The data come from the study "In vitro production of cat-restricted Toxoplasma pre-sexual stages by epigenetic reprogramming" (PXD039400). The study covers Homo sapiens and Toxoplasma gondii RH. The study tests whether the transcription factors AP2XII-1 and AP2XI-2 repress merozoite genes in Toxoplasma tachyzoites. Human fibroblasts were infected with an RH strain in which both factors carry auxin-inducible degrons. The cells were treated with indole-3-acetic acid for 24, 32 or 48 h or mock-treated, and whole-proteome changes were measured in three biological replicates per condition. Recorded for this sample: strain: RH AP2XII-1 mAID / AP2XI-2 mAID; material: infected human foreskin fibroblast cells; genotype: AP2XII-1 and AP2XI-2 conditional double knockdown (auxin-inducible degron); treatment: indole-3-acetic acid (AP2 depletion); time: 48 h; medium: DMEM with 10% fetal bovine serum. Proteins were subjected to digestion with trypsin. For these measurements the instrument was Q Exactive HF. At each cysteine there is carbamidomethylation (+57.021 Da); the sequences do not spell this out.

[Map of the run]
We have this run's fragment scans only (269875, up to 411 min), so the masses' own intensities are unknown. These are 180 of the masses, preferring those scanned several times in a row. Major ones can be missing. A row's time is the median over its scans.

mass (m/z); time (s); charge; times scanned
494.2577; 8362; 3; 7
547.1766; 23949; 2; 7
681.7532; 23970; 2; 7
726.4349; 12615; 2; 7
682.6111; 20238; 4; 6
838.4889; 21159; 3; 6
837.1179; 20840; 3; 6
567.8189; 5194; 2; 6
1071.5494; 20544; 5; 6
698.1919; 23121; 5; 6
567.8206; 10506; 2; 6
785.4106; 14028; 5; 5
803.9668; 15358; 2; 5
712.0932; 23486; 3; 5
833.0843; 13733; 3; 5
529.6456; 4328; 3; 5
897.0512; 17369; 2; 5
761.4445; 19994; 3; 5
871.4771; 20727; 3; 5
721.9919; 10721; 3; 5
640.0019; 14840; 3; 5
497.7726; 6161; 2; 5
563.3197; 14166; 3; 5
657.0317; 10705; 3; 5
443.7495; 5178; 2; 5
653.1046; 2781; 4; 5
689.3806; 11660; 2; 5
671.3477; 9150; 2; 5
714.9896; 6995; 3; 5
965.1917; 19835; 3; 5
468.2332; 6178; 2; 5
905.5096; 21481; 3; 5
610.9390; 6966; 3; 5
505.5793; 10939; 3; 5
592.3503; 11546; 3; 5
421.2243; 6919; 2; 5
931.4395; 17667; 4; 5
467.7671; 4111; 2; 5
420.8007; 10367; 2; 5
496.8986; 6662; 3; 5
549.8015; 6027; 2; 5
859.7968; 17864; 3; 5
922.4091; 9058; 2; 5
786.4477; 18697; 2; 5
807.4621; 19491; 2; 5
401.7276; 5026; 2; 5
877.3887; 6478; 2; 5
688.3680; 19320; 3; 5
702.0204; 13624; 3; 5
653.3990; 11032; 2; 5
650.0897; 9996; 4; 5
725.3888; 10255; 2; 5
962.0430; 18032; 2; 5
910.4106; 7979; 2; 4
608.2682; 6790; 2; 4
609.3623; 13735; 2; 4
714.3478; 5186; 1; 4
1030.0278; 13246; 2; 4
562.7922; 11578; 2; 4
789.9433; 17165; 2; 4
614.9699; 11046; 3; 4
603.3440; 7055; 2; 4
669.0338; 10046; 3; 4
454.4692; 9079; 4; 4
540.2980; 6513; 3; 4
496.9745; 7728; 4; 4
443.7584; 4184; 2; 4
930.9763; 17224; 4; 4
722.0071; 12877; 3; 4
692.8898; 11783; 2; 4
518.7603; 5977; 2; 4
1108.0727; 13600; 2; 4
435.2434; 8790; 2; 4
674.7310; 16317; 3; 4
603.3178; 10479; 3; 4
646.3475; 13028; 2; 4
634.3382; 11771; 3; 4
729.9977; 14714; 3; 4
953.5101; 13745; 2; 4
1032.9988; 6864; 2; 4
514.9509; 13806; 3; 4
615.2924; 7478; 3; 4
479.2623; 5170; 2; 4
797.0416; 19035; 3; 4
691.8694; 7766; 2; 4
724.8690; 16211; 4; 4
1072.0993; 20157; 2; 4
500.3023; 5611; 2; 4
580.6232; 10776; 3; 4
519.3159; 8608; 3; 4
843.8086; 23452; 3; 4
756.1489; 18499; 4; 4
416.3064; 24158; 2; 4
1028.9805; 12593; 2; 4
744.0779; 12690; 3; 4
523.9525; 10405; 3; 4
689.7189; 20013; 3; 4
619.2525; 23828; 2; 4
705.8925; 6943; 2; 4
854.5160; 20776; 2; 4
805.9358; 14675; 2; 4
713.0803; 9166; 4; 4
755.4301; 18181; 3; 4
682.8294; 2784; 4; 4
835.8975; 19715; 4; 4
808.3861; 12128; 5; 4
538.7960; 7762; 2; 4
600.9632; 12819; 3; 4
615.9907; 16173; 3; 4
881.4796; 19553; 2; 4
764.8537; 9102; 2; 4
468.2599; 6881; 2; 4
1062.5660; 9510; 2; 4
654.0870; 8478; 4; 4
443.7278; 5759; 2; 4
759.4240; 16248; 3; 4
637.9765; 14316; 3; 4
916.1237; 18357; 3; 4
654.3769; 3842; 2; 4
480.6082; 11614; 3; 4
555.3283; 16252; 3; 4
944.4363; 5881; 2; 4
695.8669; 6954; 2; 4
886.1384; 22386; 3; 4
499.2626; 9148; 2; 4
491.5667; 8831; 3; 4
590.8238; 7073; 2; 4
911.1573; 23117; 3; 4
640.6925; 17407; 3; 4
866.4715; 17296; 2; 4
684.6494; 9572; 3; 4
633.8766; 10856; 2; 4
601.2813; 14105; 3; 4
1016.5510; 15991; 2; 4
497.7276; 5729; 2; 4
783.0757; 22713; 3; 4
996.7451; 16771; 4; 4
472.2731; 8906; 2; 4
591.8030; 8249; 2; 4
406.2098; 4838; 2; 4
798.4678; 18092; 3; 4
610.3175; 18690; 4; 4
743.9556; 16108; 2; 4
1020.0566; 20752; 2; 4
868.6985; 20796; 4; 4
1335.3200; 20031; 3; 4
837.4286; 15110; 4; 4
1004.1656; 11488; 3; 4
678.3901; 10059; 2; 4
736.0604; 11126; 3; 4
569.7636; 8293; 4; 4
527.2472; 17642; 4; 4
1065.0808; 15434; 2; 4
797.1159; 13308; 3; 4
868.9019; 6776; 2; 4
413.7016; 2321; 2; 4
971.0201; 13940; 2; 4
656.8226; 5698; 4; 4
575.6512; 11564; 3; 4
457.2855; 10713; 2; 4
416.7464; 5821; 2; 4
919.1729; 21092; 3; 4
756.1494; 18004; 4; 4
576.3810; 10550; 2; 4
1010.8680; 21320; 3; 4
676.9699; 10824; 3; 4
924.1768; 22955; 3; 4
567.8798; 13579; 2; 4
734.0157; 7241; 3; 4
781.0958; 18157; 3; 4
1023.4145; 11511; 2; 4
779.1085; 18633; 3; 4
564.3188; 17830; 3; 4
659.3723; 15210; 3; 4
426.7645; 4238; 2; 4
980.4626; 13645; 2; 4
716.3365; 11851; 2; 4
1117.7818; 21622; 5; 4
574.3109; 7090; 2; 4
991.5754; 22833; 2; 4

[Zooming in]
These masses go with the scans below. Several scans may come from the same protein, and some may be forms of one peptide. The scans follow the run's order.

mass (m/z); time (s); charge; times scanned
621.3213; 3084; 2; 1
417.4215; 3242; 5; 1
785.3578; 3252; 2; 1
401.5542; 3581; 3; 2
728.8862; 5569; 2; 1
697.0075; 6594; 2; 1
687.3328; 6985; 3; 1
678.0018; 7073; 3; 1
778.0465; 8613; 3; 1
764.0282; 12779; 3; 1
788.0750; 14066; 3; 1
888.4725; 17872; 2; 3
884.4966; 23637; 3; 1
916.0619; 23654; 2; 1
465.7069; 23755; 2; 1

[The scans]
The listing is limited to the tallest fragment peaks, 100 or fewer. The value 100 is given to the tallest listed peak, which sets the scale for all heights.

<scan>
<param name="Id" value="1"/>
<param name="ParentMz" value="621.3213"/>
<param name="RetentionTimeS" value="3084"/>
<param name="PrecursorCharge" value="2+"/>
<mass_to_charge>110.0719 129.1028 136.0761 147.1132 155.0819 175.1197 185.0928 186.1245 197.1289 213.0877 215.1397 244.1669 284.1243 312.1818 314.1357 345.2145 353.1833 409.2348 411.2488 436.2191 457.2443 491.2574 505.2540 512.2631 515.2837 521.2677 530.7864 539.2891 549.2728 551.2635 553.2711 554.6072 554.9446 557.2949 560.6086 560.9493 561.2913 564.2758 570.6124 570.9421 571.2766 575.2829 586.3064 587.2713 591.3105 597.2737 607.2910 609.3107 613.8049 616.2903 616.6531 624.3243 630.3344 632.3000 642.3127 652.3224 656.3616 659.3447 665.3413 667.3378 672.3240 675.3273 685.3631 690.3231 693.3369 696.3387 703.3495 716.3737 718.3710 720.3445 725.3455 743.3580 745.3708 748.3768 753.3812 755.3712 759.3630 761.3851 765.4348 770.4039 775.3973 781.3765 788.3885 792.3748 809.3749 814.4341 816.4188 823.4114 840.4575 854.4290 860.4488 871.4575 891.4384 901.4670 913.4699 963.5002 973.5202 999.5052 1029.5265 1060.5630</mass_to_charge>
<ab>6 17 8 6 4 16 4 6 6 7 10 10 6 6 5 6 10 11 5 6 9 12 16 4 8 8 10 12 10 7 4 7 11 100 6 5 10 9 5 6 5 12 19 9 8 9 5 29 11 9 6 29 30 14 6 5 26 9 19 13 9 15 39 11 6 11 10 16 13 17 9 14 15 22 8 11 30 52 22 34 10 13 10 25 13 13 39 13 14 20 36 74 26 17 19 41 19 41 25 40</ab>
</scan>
Fragment assignments: 129.1028 -> y1-H2O+, 147.1132 -> y1+, 215.1397 -> a2+, 244.1669 -> y2+, 314.1357 -> internal-PDT, 345.2145 -> y3+, 353.1833 -> b3-H2O+, 457.2443 -> internal-LQTN, 491.2574 -> y9-H2O++, 539.2891 -> y5-H2O+, 557.2949 -> y5+, 656.3616 -> y6+, 667.3378 -> b6-H2O+, 685.3631 -> b6+, 753.3812 -> y7-NH3+, 770.4039 -> y7+, 854.4290 -> y8-NH3+, 871.4575 -> y8+, 999.5052 -> y9+
Candidates: {"ELQTNVPDTPK": "99%"}
Source protein: Mitochondrial import inner membrane translocase subunit (BN1205_030420, B9PZS6, Toxoplasma gondii)

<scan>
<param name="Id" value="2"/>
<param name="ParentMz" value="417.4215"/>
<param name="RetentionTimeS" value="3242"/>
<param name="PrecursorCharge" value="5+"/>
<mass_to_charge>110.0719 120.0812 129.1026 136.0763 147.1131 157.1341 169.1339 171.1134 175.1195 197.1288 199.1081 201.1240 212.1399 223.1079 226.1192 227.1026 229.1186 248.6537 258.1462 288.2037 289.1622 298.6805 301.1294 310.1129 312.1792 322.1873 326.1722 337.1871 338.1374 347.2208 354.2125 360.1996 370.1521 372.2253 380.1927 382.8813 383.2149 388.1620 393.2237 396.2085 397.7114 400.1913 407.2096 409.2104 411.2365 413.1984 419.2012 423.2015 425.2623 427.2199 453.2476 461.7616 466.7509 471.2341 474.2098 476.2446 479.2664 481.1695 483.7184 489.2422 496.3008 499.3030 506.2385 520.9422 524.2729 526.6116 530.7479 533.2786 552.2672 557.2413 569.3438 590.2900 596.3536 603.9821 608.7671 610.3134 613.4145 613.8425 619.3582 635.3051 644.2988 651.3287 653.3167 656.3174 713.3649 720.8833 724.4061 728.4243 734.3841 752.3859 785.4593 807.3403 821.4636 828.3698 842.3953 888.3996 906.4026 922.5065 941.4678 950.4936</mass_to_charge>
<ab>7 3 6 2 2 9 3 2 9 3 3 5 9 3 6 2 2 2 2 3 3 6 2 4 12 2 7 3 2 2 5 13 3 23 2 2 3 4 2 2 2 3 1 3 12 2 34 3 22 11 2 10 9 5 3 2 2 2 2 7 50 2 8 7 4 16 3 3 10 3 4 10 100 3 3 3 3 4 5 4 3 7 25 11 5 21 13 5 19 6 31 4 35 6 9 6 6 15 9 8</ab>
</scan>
Fragment assignments: 110.0719 -> imm H, 120.0812 -> imm F, 129.1026 -> y1-H2O+, 136.0763 -> imm Y, 147.1131 -> y1+, 157.1341 -> a2+, 258.1462 -> y2-NH3+, 310.1129 -> internal-HGD, 354.2125 -> y3-H2O+, 370.1521 -> internal-SYH-H2O, 372.2253 -> y3+, 388.1620 -> internal-SYH, 393.2237 -> y7++, 423.2015 -> internal-HGDL, 453.2476 -> y8-NH3++, 461.7616 -> y8++, 526.6116 -> y14+++, 613.4145 -> y5+, 720.8833 -> y13++, 728.4243 -> y6+, 785.4593 -> y7+, 922.5065 -> y8+, 941.4678 -> y17-NH3++
Candidates: {"ALASYHSQGFVHGDLKPQK": "90%"}
Source protein: non-specific serine/threonine protein kinase (BN1205_056070, B9QIR6, Toxoplasma gondii)
Apparently also in the isolation window: TPVEPEVAIHR (3+, m/z 416.56): 175.1195 -> y1+, 199.1081 -> b2+, 312.1792 -> y2+, 425.2623 -> y3+, 427.2199 -> b4+, 496.3008 -> y4+, 524.2729 -> b5+, 653.3167 -> b6+, 724.4061 -> y6+, 752.3859 -> b7+, 821.4636 -> y7+

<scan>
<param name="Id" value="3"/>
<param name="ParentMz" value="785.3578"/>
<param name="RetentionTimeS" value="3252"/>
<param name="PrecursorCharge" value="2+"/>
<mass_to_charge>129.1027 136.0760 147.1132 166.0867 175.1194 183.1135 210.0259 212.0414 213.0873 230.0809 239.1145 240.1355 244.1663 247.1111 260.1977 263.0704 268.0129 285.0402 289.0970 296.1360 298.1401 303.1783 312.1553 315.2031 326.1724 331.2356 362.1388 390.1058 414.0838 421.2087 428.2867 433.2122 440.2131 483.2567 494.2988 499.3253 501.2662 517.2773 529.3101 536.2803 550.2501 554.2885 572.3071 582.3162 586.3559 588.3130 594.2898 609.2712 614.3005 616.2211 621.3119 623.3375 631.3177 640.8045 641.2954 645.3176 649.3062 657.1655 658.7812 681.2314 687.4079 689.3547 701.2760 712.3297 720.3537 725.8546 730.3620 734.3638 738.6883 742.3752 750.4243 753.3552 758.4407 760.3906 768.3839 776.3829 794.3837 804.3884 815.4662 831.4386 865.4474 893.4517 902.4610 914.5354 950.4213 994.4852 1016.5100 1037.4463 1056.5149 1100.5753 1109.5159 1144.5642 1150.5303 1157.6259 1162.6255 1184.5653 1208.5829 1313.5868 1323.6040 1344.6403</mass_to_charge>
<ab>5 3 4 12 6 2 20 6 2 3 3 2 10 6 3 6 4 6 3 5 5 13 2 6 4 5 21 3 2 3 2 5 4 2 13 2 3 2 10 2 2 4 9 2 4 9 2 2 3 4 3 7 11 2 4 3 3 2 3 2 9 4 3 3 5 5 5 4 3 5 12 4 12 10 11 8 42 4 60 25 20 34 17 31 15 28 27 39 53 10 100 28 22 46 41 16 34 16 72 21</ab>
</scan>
Fragment assignments: 129.1027 -> y1-H2O+, 136.0760 -> imm Y, 147.1132 -> y1+, 183.1135 -> b2-CH4SO+, 247.1111 -> b2+, 260.1977 -> y2+, 298.1401 -> b3-CH4SO+, 331.2356 -> y3+, 362.1388 -> b3+, 494.2988 -> y4+, 623.3375 -> y5+, 865.4474 -> y7+, 994.4852 -> y8+, 1109.5159 -> y9+, 1208.5829 -> y10+, 1323.6040 -> y11+
Candidates: {"VM[Oxidation]DVDENQEYALK": "99%"}
Source protein: non-specific serine/threonine protein kinase (BN1205_056070, B9QIR6, Toxoplasma gondii)

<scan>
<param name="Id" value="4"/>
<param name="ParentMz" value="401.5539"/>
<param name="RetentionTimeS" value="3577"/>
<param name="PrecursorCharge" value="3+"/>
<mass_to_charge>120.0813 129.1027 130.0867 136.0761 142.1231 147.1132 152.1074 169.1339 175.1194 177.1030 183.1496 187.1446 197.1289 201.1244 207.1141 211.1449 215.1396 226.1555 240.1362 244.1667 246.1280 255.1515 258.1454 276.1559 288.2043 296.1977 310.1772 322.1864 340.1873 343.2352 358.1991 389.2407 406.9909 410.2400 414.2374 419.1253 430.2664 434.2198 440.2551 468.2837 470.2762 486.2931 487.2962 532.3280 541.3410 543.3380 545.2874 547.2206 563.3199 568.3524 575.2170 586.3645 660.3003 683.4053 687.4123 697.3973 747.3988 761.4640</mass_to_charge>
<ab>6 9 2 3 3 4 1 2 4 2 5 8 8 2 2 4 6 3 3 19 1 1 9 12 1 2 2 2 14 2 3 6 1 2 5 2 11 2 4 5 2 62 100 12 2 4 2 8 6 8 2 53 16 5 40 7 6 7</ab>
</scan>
Fragment assignments: 129.1027 -> y1-H2O+, 130.0867 -> y1-NH3+, 147.1132 -> y1+, 226.1555 -> y2-H2O+, 244.1667 -> y2+, 343.2352 -> y3+, 414.2374 -> b4+, 430.2664 -> y4+, 545.2874 -> y10++, 660.3003 -> b6+
Candidates: {"IKGDMDISVPK": "90%"}
Source protein: Neuroblast differentiation-associated protein AHNAK (AHNAK, Q09666, Homo sapiens)

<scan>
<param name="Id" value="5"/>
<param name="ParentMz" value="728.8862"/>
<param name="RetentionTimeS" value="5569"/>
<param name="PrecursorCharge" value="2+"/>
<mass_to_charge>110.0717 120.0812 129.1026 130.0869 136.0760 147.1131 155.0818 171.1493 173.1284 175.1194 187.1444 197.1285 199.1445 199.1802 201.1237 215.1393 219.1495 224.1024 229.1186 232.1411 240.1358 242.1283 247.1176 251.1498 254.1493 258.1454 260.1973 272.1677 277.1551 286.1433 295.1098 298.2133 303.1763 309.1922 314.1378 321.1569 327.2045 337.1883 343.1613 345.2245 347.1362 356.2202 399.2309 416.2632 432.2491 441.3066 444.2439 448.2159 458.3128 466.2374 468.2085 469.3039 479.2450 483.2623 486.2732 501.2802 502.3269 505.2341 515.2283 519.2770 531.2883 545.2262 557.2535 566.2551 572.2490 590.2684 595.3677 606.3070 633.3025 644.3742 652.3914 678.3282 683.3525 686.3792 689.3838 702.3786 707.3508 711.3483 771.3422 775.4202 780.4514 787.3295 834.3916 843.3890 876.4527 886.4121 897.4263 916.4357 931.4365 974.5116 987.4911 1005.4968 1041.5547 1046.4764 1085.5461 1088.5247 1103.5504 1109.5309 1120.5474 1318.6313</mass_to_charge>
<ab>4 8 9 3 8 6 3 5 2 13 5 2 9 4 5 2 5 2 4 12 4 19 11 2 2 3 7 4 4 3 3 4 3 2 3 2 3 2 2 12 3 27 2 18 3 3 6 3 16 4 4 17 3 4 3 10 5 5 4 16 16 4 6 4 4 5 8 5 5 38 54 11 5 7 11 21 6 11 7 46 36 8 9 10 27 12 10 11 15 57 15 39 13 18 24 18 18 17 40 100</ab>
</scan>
Fragment assignments: 129.1026 -> y1-H2O+, 130.0869 -> y1-NH3+, 147.1131 -> y1+, 155.0818 -> b2+, 224.1024 -> b3-H2O+, 260.1973 -> y2+, 337.1883 -> b4-H2O+, 432.2491 -> y4+, 479.2450 -> y10-NH3++, 483.2623 -> b5+, 519.2770 -> y5+, 689.3838 -> y7+, 974.5116 -> y10+, 1085.5461 -> y11-NH3+
Candidates: {"GPSLQGDLAVSGDIK": "60%", "other": "40%"}
Source protein: Neuroblast differentiation-associated protein AHNAK (AHNAK, Q09666, Homo sapiens), if the peptide is right
Apparently also in the isolation window: VFM[Oxidation]SEKEPTDETMLDLQR (3+, m/z 729.01): 175.1194 -> y1+, 303.1763 -> y2+, 416.2632 -> y3+, 531.2883 -> y4+, 644.3742 -> y5+, 1318.6313 -> y11+

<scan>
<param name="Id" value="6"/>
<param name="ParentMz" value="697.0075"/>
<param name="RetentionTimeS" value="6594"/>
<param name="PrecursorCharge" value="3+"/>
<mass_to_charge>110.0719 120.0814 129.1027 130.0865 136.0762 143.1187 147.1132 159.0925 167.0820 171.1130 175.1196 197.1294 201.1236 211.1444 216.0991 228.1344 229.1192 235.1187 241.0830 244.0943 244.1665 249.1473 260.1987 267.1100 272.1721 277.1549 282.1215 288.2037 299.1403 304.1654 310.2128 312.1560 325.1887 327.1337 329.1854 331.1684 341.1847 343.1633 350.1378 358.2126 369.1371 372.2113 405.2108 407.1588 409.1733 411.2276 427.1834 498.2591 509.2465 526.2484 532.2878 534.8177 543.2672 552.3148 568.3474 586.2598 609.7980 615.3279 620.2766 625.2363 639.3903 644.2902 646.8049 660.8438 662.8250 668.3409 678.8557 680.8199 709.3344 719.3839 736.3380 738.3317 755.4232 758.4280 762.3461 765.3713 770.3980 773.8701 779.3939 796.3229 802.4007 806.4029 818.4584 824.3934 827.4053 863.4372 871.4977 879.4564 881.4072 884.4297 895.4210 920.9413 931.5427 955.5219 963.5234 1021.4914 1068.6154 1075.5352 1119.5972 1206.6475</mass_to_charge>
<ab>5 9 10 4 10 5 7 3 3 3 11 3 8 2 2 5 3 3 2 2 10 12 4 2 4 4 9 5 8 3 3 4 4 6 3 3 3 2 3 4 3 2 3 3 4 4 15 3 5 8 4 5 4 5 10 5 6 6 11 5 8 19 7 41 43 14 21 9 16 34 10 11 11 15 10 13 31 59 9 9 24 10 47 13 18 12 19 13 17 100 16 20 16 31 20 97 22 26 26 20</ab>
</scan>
Fragment assignments: 110.0719 -> imm H, 129.1027 -> y1-H2O+, 130.0865 -> y1-NH3+, 147.1132 -> y1+, 159.0925 -> imm W, 260.1987 -> y2+, 312.1560 -> internal-PDV, 329.1854 -> internal-INT, 343.1633 -> internal-DIN, 427.1834 -> internal-PDVD, 526.2484 -> b5-NH3+, 615.3279 -> y4+, 738.3317 -> b7-NH3+, 773.8701 -> y13++, 824.3934 -> y14++, 827.4053 -> y6+, 881.4072 -> y15++, 884.4297 -> y7+, 1021.4914 -> y8+
Candidates: {"VDINTPDVDVHGPDW[Dioxidation]HLK": "85%", "other": "15%"}
Source protein: Neuroblast differentiation-associated protein AHNAK (AHNAK, Q09666, Homo sapiens)

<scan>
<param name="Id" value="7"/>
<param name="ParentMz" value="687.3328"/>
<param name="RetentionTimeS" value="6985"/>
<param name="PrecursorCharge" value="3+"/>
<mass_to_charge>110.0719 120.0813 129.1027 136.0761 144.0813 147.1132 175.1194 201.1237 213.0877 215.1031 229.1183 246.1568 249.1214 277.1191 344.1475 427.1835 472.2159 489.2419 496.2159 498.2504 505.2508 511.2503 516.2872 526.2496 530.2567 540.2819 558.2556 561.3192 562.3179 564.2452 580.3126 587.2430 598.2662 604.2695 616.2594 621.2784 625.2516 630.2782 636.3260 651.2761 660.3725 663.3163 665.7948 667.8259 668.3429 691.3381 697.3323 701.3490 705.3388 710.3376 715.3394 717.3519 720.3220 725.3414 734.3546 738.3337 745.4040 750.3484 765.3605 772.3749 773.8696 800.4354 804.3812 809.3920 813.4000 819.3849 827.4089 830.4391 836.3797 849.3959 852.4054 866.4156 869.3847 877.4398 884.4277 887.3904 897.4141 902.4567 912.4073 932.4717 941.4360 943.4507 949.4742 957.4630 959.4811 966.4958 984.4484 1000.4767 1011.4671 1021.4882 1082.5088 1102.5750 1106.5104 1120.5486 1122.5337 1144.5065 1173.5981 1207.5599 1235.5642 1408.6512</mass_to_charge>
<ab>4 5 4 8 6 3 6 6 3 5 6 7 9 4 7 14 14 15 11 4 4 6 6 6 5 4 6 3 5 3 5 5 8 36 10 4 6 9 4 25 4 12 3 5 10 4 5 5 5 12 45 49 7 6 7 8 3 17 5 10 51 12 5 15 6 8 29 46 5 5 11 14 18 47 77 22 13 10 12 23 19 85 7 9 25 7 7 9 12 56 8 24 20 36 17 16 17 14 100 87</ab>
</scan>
Fragment assignments: 110.0719 -> imm H, 129.1027 -> y1-H2O+, 147.1132 -> y1+, 215.1031 -> b2+, 344.1475 -> internal-DID, 427.1835 -> internal-PDVD, 511.2503 -> y8++, 526.2496 -> internal-PDVDV, 667.8259 -> y11++, 725.3414 -> y12++, 765.3605 -> y13-NH3++, 773.8696 -> y13++, 809.3920 -> y14++, 827.4089 -> y6+, 866.4156 -> y7-H2O+, 884.4277 -> y7+, 1021.4882 -> y8+, 1120.5486 -> y9+, 1235.5642 -> y10+
Candidates: {"VDIDAPDVDVHGPDW[Dioxidation]HLK": "70%", "other": "30%"}
Source protein: Neuroblast differentiation-associated protein AHNAK (AHNAK, Q09666, Homo sapiens), if the peptide is right

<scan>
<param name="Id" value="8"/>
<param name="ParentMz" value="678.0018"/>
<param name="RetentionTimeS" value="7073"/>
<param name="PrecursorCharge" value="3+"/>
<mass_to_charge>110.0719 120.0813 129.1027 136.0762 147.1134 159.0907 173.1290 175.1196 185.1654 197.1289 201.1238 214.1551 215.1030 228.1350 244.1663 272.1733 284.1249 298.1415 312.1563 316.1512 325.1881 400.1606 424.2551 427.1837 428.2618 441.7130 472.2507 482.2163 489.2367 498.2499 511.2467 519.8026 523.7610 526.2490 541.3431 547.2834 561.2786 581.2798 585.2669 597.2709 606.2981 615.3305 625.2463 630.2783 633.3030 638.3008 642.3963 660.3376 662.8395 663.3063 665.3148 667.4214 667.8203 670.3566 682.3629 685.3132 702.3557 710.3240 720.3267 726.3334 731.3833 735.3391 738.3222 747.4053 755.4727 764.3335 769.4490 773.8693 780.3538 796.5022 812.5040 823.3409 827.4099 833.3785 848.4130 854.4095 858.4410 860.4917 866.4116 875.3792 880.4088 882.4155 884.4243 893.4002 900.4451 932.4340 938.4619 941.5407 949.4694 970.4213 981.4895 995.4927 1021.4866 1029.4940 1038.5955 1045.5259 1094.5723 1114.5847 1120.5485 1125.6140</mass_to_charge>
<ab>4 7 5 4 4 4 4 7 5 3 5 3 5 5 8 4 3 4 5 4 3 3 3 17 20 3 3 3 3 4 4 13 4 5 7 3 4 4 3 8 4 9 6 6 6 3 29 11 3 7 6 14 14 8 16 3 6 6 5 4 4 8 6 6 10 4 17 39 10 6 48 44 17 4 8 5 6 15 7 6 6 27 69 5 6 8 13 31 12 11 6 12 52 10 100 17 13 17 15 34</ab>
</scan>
Fragment assignments: 110.0719 -> imm H, 129.1027 -> y1-H2O+, 147.1134 -> y1+, 159.0907 -> imm W, 215.1030 -> b2+, 284.1249 -> internal-APD, 298.1415 -> internal-DIS-H2O, 312.1563 -> internal-PDV, 316.1512 -> internal-DIS, 427.1837 -> internal-PDVD, 511.2467 -> y8++, 526.2490 -> internal-PDVDV, 615.3305 -> y4+, 663.3063 -> internal-PDVDVH, 667.8203 -> y11++, 773.8693 -> y13++, 827.4099 -> y6+, 866.4116 -> y7-H2O+, 884.4243 -> y7+, 900.4451 -> y16-H2O++, 1021.4866 -> y8+, 1120.5485 -> y9+
Candidates: {"VDISAPDVDVHGPDW[Dioxidation]HLK": "85%", "other": "15%"}
Source protein: Neuroblast differentiation-associated protein AHNAK (AHNAK, Q09666, Homo sapiens)

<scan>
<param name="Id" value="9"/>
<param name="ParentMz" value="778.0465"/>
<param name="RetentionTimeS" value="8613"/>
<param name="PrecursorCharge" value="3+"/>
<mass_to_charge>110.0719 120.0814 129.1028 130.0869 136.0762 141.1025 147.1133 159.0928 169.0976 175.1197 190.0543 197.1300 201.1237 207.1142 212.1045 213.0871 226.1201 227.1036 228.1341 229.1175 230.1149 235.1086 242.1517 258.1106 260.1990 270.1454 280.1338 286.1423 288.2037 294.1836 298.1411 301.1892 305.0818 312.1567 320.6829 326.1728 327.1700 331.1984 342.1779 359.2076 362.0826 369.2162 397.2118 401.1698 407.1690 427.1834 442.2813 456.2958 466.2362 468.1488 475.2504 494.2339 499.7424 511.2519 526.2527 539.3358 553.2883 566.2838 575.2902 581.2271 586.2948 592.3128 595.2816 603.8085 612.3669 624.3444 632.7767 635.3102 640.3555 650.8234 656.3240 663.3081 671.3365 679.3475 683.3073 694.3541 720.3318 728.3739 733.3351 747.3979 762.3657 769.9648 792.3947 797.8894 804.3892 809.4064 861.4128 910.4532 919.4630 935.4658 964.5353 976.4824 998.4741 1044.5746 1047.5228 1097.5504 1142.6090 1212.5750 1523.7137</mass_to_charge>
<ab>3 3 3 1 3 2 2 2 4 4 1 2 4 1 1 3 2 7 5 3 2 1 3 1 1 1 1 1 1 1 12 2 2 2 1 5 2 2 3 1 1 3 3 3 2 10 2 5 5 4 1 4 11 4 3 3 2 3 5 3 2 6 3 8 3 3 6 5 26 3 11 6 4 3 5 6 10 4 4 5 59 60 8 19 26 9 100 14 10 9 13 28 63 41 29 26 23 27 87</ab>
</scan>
Fragment assignments: 110.0719 -> imm H, 129.1028 -> y1-H2O+, 130.0869 -> y1-NH3+, 141.1025 -> a2+, 147.1133 -> y1+, 159.0928 -> imm W, 169.0976 -> b2+, 201.1237 -> internal-EV-CO, 213.0871 -> internal-PD, 227.1036 -> internal-PE, 228.1341 -> internal-NL, 229.1175 -> internal-EV, 260.1990 -> y2+, 270.1454 -> a3+, 280.1338 -> b3-H2O+, 298.1411 -> b3+, 312.1567 -> internal-PDV, 326.1728 -> internal-PEV, 342.1779 -> internal-NLN, 369.2162 -> a4+, 397.2118 -> b4+, 407.1690 -> internal-HGPD, 427.1834 -> internal-PDVD, 494.2339 -> b5-NH3+, 499.7424 -> y8++, 511.2519 -> b5+, 526.2527 -> internal-PDVDV, 575.2902 -> y4-NH3+, 592.3128 -> y4+, 624.3444 -> b6+, 656.3240 -> y11++, 762.3657 -> y13++, 792.3947 -> b8-NH3+, 797.8894 -> y14++, 804.3892 -> y6+, 809.4064 -> b8+, 861.4128 -> y7+, 998.4741 -> y8+, 1097.5504 -> y9+, 1212.5750 -> y10+, 1523.7137 -> y13+
Candidates: {"APEVNLNAPDVDVHGPDW[Dioxidation]NLK": "90%"}
Source protein: Neuroblast differentiation-associated protein AHNAK (AHNAK, Q09666, Homo sapiens)

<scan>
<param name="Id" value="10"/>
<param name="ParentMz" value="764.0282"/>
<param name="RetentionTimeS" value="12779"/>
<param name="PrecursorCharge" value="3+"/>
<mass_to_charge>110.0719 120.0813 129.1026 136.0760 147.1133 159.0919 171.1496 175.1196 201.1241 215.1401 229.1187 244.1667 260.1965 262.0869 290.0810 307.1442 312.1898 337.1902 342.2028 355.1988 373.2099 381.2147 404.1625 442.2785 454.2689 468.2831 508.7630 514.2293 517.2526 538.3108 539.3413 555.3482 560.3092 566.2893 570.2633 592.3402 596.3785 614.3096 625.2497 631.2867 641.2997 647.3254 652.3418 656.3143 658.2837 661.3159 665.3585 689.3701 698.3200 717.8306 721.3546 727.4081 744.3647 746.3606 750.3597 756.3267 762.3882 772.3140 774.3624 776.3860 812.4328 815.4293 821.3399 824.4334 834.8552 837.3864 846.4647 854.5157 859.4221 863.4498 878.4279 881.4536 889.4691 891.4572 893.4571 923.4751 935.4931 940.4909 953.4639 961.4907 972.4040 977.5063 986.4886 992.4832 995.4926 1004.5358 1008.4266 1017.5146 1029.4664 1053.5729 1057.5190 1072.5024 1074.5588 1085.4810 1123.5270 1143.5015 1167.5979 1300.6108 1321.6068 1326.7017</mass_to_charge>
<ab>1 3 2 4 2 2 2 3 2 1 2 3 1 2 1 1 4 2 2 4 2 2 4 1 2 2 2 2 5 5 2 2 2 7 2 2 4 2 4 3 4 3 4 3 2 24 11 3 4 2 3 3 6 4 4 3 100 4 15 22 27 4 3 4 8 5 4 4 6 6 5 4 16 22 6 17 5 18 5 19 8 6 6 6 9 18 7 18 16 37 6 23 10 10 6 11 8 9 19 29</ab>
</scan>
Fragment assignments: 159.0919 -> imm W, 175.1196 -> y1+, 560.3092 -> y5+, 570.2633 -> b7+, 641.2997 -> b8+, 689.3701 -> y6+, 776.3860 -> y7+, 889.4691 -> y8+, 953.4639 -> y17++, 972.4040 -> b11+, 1085.4810 -> b12+
Candidates: {"APAGSGEAEDSLWELSEQVASR as its M+1 isotope": "70%", "other": "30%"}
Source protein: Phospho-2-dehydro-3-deoxyheptonate aldolase (BN1205_051905, V4ZCP3, Toxoplasma gondii), if the peptide is right

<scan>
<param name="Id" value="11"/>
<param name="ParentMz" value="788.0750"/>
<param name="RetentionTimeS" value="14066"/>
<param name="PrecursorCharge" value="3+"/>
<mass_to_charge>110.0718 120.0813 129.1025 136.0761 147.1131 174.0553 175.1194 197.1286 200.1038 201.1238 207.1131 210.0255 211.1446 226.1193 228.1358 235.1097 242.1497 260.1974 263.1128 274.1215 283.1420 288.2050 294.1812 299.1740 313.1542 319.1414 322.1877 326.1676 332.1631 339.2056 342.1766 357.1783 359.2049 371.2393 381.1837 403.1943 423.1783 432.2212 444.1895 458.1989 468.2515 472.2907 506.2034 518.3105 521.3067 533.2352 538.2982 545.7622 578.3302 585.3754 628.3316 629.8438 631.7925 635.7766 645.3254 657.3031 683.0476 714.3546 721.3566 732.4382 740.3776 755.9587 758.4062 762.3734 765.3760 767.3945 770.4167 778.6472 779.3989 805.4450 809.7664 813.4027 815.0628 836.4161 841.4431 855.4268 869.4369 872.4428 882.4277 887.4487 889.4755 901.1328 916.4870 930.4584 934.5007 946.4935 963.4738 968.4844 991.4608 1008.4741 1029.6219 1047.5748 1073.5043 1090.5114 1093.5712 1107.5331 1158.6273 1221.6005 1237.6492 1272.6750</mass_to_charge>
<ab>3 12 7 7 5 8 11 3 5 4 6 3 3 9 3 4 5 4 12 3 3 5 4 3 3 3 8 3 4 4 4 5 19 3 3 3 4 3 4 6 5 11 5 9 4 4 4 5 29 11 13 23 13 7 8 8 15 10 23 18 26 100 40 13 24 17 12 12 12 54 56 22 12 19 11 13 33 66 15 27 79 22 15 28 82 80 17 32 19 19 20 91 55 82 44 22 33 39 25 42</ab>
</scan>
Fragment assignments: 120.0813 -> imm F, 129.1025 -> y1-H2O+, 147.1131 -> y1+, 201.1238 -> internal-SL, 211.1446 -> b2-NH3+, 226.1193 -> internal-PQ, 228.1358 -> internal-LN, 242.1497 -> internal-QL, 260.1974 -> y2+, 319.1414 -> internal-GNF, 339.2056 -> internal-PQL, 357.1783 -> internal-LEN, 432.2212 -> internal-IGNF, 444.1895 -> internal-W[Dioxidation]PQ, 521.3067 -> y4+, 533.2352 -> internal-SLNW[Dioxidation], 545.7622 -> b9++, 578.3302 -> y5+, 628.3316 -> y11-NH3++, 645.3254 -> b6+, 758.4062 -> b7+, 805.4450 -> y7+, 836.4161 -> b14++, 855.4268 -> b8-NH3+, 872.4428 -> b8+, 916.4870 -> y8-H2O+, 934.5007 -> y8+, 946.4935 -> y16++, 1047.5748 -> y9+, 1073.5043 -> b9-NH3+, 1090.5114 -> b9+, 1158.6273 -> y10-NH3+, 1272.6750 -> y11+
Candidates: {"KVNESSLNW[Dioxidation]PQLENIGNFIK": "90%"}
Source protein: Calponin-3 (CNN3, Q15417, Homo sapiens)

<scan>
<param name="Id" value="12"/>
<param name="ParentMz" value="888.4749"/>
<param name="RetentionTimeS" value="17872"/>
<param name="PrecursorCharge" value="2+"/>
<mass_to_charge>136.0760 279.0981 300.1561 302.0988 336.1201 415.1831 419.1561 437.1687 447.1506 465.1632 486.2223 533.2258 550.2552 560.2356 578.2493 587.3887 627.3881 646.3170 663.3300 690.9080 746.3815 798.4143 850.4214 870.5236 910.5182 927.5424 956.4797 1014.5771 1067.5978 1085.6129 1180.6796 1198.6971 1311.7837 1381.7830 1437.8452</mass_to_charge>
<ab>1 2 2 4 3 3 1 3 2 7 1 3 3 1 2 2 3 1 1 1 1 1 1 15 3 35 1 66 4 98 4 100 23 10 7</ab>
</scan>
Fragment assignments: 136.0760 -> imm Y, 279.0981 -> b2+, 300.1561 -> internal-GEI, 302.0988 -> internal-DGE, 336.1201 -> b3+, 415.1831 -> internal-DGEI, 437.1687 -> a4+, 447.1506 -> b4-H2O+, 465.1632 -> b4+, 550.2552 -> a5+, 560.2356 -> b5-H2O+, 578.2493 -> b5+, 587.3887 -> y5+, 870.5236 -> y7+, 910.5182 -> y8-NH3+, 927.5424 -> y8+, 1014.5771 -> y9+, 1067.5978 -> y10-H2O+, 1085.6129 -> y10+, 1180.6796 -> y11-H2O+, 1198.6971 -> y11+, 1311.7837 -> y12+
Candidates: {"YDGEILASGPWSLVLR": "99%"}
Source protein: non-specific serine/threonine protein kinase (BN1205_056070, B9QIR6, Toxoplasma gondii)

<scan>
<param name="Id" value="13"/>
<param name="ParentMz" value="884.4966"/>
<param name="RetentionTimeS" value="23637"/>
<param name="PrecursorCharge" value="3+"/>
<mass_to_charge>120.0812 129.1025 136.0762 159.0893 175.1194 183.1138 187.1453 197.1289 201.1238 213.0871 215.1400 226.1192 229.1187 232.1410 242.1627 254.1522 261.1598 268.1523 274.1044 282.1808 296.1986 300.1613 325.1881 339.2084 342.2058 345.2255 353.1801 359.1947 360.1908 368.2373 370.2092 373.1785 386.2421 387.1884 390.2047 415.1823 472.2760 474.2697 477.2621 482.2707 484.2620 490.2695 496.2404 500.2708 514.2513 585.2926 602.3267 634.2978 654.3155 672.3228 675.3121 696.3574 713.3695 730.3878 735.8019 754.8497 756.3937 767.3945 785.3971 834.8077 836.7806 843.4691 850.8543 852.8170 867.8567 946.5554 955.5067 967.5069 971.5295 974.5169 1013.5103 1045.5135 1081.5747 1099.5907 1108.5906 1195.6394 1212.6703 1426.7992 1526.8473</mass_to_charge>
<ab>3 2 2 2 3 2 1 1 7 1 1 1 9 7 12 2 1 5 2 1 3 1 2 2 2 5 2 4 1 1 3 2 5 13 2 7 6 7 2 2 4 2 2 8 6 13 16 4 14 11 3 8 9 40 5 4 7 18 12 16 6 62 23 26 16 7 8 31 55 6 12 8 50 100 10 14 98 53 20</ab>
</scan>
Fragment assignments: 175.1194 -> y1+, 187.1453 -> internal-TL-CO, 197.1289 -> internal-TL-H2O, 201.1238 -> a2+, 215.1400 -> internal-TL, 229.1187 -> b2+, 232.1410 -> y2+, 342.2058 -> b3+, 345.2255 -> y3+, 370.2092 -> internal-LQQ, 387.1884 -> internal-EVAS, 415.1823 -> internal-PSTE, 474.2697 -> y4+, 477.2621 -> y8-H2O++, 514.2513 -> internal-PSTEV, 585.2926 -> internal-PSTEVA, 602.3267 -> y5+, 730.3878 -> y6+, 843.4691 -> y7+, 971.5295 -> y8+, 1013.5103 -> b10+, 1081.5747 -> y9-H2O+, 1099.5907 -> y9+, 1108.5906 -> b11-H2O+, 1195.6394 -> y10-NH3+, 1212.6703 -> y10+, 1426.7992 -> y12+
Candidates: {"EVLPSTEVASIVTLLQQLQQEIGR": "99%"}
Source protein: non-specific serine/threonine protein kinase (BN1205_056070, B9QIR6, Toxoplasma gondii)

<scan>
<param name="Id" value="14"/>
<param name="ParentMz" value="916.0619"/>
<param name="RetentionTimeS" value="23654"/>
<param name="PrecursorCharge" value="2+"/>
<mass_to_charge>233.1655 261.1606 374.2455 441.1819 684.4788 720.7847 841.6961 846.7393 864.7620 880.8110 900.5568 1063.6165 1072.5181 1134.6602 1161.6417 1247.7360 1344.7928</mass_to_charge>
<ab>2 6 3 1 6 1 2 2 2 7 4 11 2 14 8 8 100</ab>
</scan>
Fragment assignments: 233.1655 -> a2+, 261.1606 -> b2+, 374.2455 -> b3+, 684.4788 -> y6+, 900.5568 -> y8+, 1063.6165 -> y9+, 1134.6602 -> y10+, 1247.7360 -> y11+, 1344.7928 -> y12+
Candidates: {"FLLLPLAYTDLLAVLR": "99%"}
Source protein: non-specific serine/threonine protein kinase (BN1205_056070, B9QIR6, Toxoplasma gondii)

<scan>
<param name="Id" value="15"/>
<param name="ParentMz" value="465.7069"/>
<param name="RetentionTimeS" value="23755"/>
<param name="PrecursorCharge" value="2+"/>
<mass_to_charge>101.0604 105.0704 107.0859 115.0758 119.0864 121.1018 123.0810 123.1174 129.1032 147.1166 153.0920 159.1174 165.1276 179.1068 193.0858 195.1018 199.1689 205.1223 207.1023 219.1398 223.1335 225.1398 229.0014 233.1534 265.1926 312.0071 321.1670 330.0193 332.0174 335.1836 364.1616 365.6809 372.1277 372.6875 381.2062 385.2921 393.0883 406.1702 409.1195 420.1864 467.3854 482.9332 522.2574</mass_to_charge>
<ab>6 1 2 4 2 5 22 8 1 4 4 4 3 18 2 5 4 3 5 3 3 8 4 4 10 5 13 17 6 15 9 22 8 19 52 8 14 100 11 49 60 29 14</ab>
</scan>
Fragment assignments: 129.1032 -> y1-H2O+, 522.2574 -> y4+
Candidates: {"CFTDM[Oxidation]LK": "30%", "other": "70%"}
Source protein: Phospho-2-dehydro-3-deoxyheptonate aldolase (BN1205_051905, V4ZCP3, Toxoplasma gondii), if the peptide is right

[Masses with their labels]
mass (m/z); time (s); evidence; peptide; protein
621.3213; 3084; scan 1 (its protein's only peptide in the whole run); ELQTNVPDTPK; Mitochondrial import inner membrane translocase subunit (B9PZS6) (rests on one peptide)
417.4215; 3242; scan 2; ALASYHSQGFVHGDLKPQK; non-specific serine/threonine protein kinase (B9QIR6)
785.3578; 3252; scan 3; VM[Oxidation]DVDENQEYALK; non-specific serine/threonine protein kinase (B9QIR6)
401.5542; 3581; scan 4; IKGDMDISVPK; AHNAK
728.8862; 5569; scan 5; GPSLQGDLAVSGDIK (uncertain); AHNAK, if the peptide is right
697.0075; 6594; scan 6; VDINTPDVDVHGPDW[Dioxidation]HLK; AHNAK
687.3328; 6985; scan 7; VDIDAPDVDVHGPDW[Dioxidation]HLK (uncertain); AHNAK, if the peptide is right
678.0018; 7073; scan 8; VDISAPDVDVHGPDW[Dioxidation]HLK; AHNAK
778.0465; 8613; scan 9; APEVNLNAPDVDVHGPDW[Dioxidation]NLK; AHNAK
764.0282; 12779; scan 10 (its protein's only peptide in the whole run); APAGSGEAEDSLWELSEQVASR as its M+1 isotope (uncertain); Phospho-2-dehydro-3-deoxyheptonate aldolase (V4ZCP3), if the peptide is right (rests on one peptide)
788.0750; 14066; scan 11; KVNESSLNW[Dioxidation]PQLENIGNFIK; CNN3
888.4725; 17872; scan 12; YDGEILASGPWSLVLR; non-specific serine/threonine protein kinase (B9QIR6)
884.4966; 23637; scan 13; EVLPSTEVASIVTLLQQLQQEIGR; non-specific serine/threonine protein kinase (B9QIR6)
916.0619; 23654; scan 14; FLLLPLAYTDLLAVLR; non-specific serine/threonine protein kinase (B9QIR6)
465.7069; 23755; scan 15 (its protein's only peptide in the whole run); CFTDM[Oxidation]LK (only a guess); Phospho-2-dehydro-3-deoxyheptonate aldolase (V4ZCP3), if the peptide is right (rests on one peptide)

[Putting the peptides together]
- Scans 2, 3, 12, 13 and 14: 5 peptides of non-specific serine/threonine protein kinase (BN1205_056070, B9QIR6, Toxoplasma gondii). These scans cover residues 142-165, 206-234, 305-320 and 348-366 of its 535 residues.
- Scans 4, 6, 8 and 9: 4 peptides of Neuroblast differentiation-associated protein AHNAK (AHNAK, Q09666, Homo sapiens). These scans cover residues 1364-1381, 3453-3473, 4533-4543 and 4762-4779 of its 5890 residues. Scans 5 and 7 may belong here too.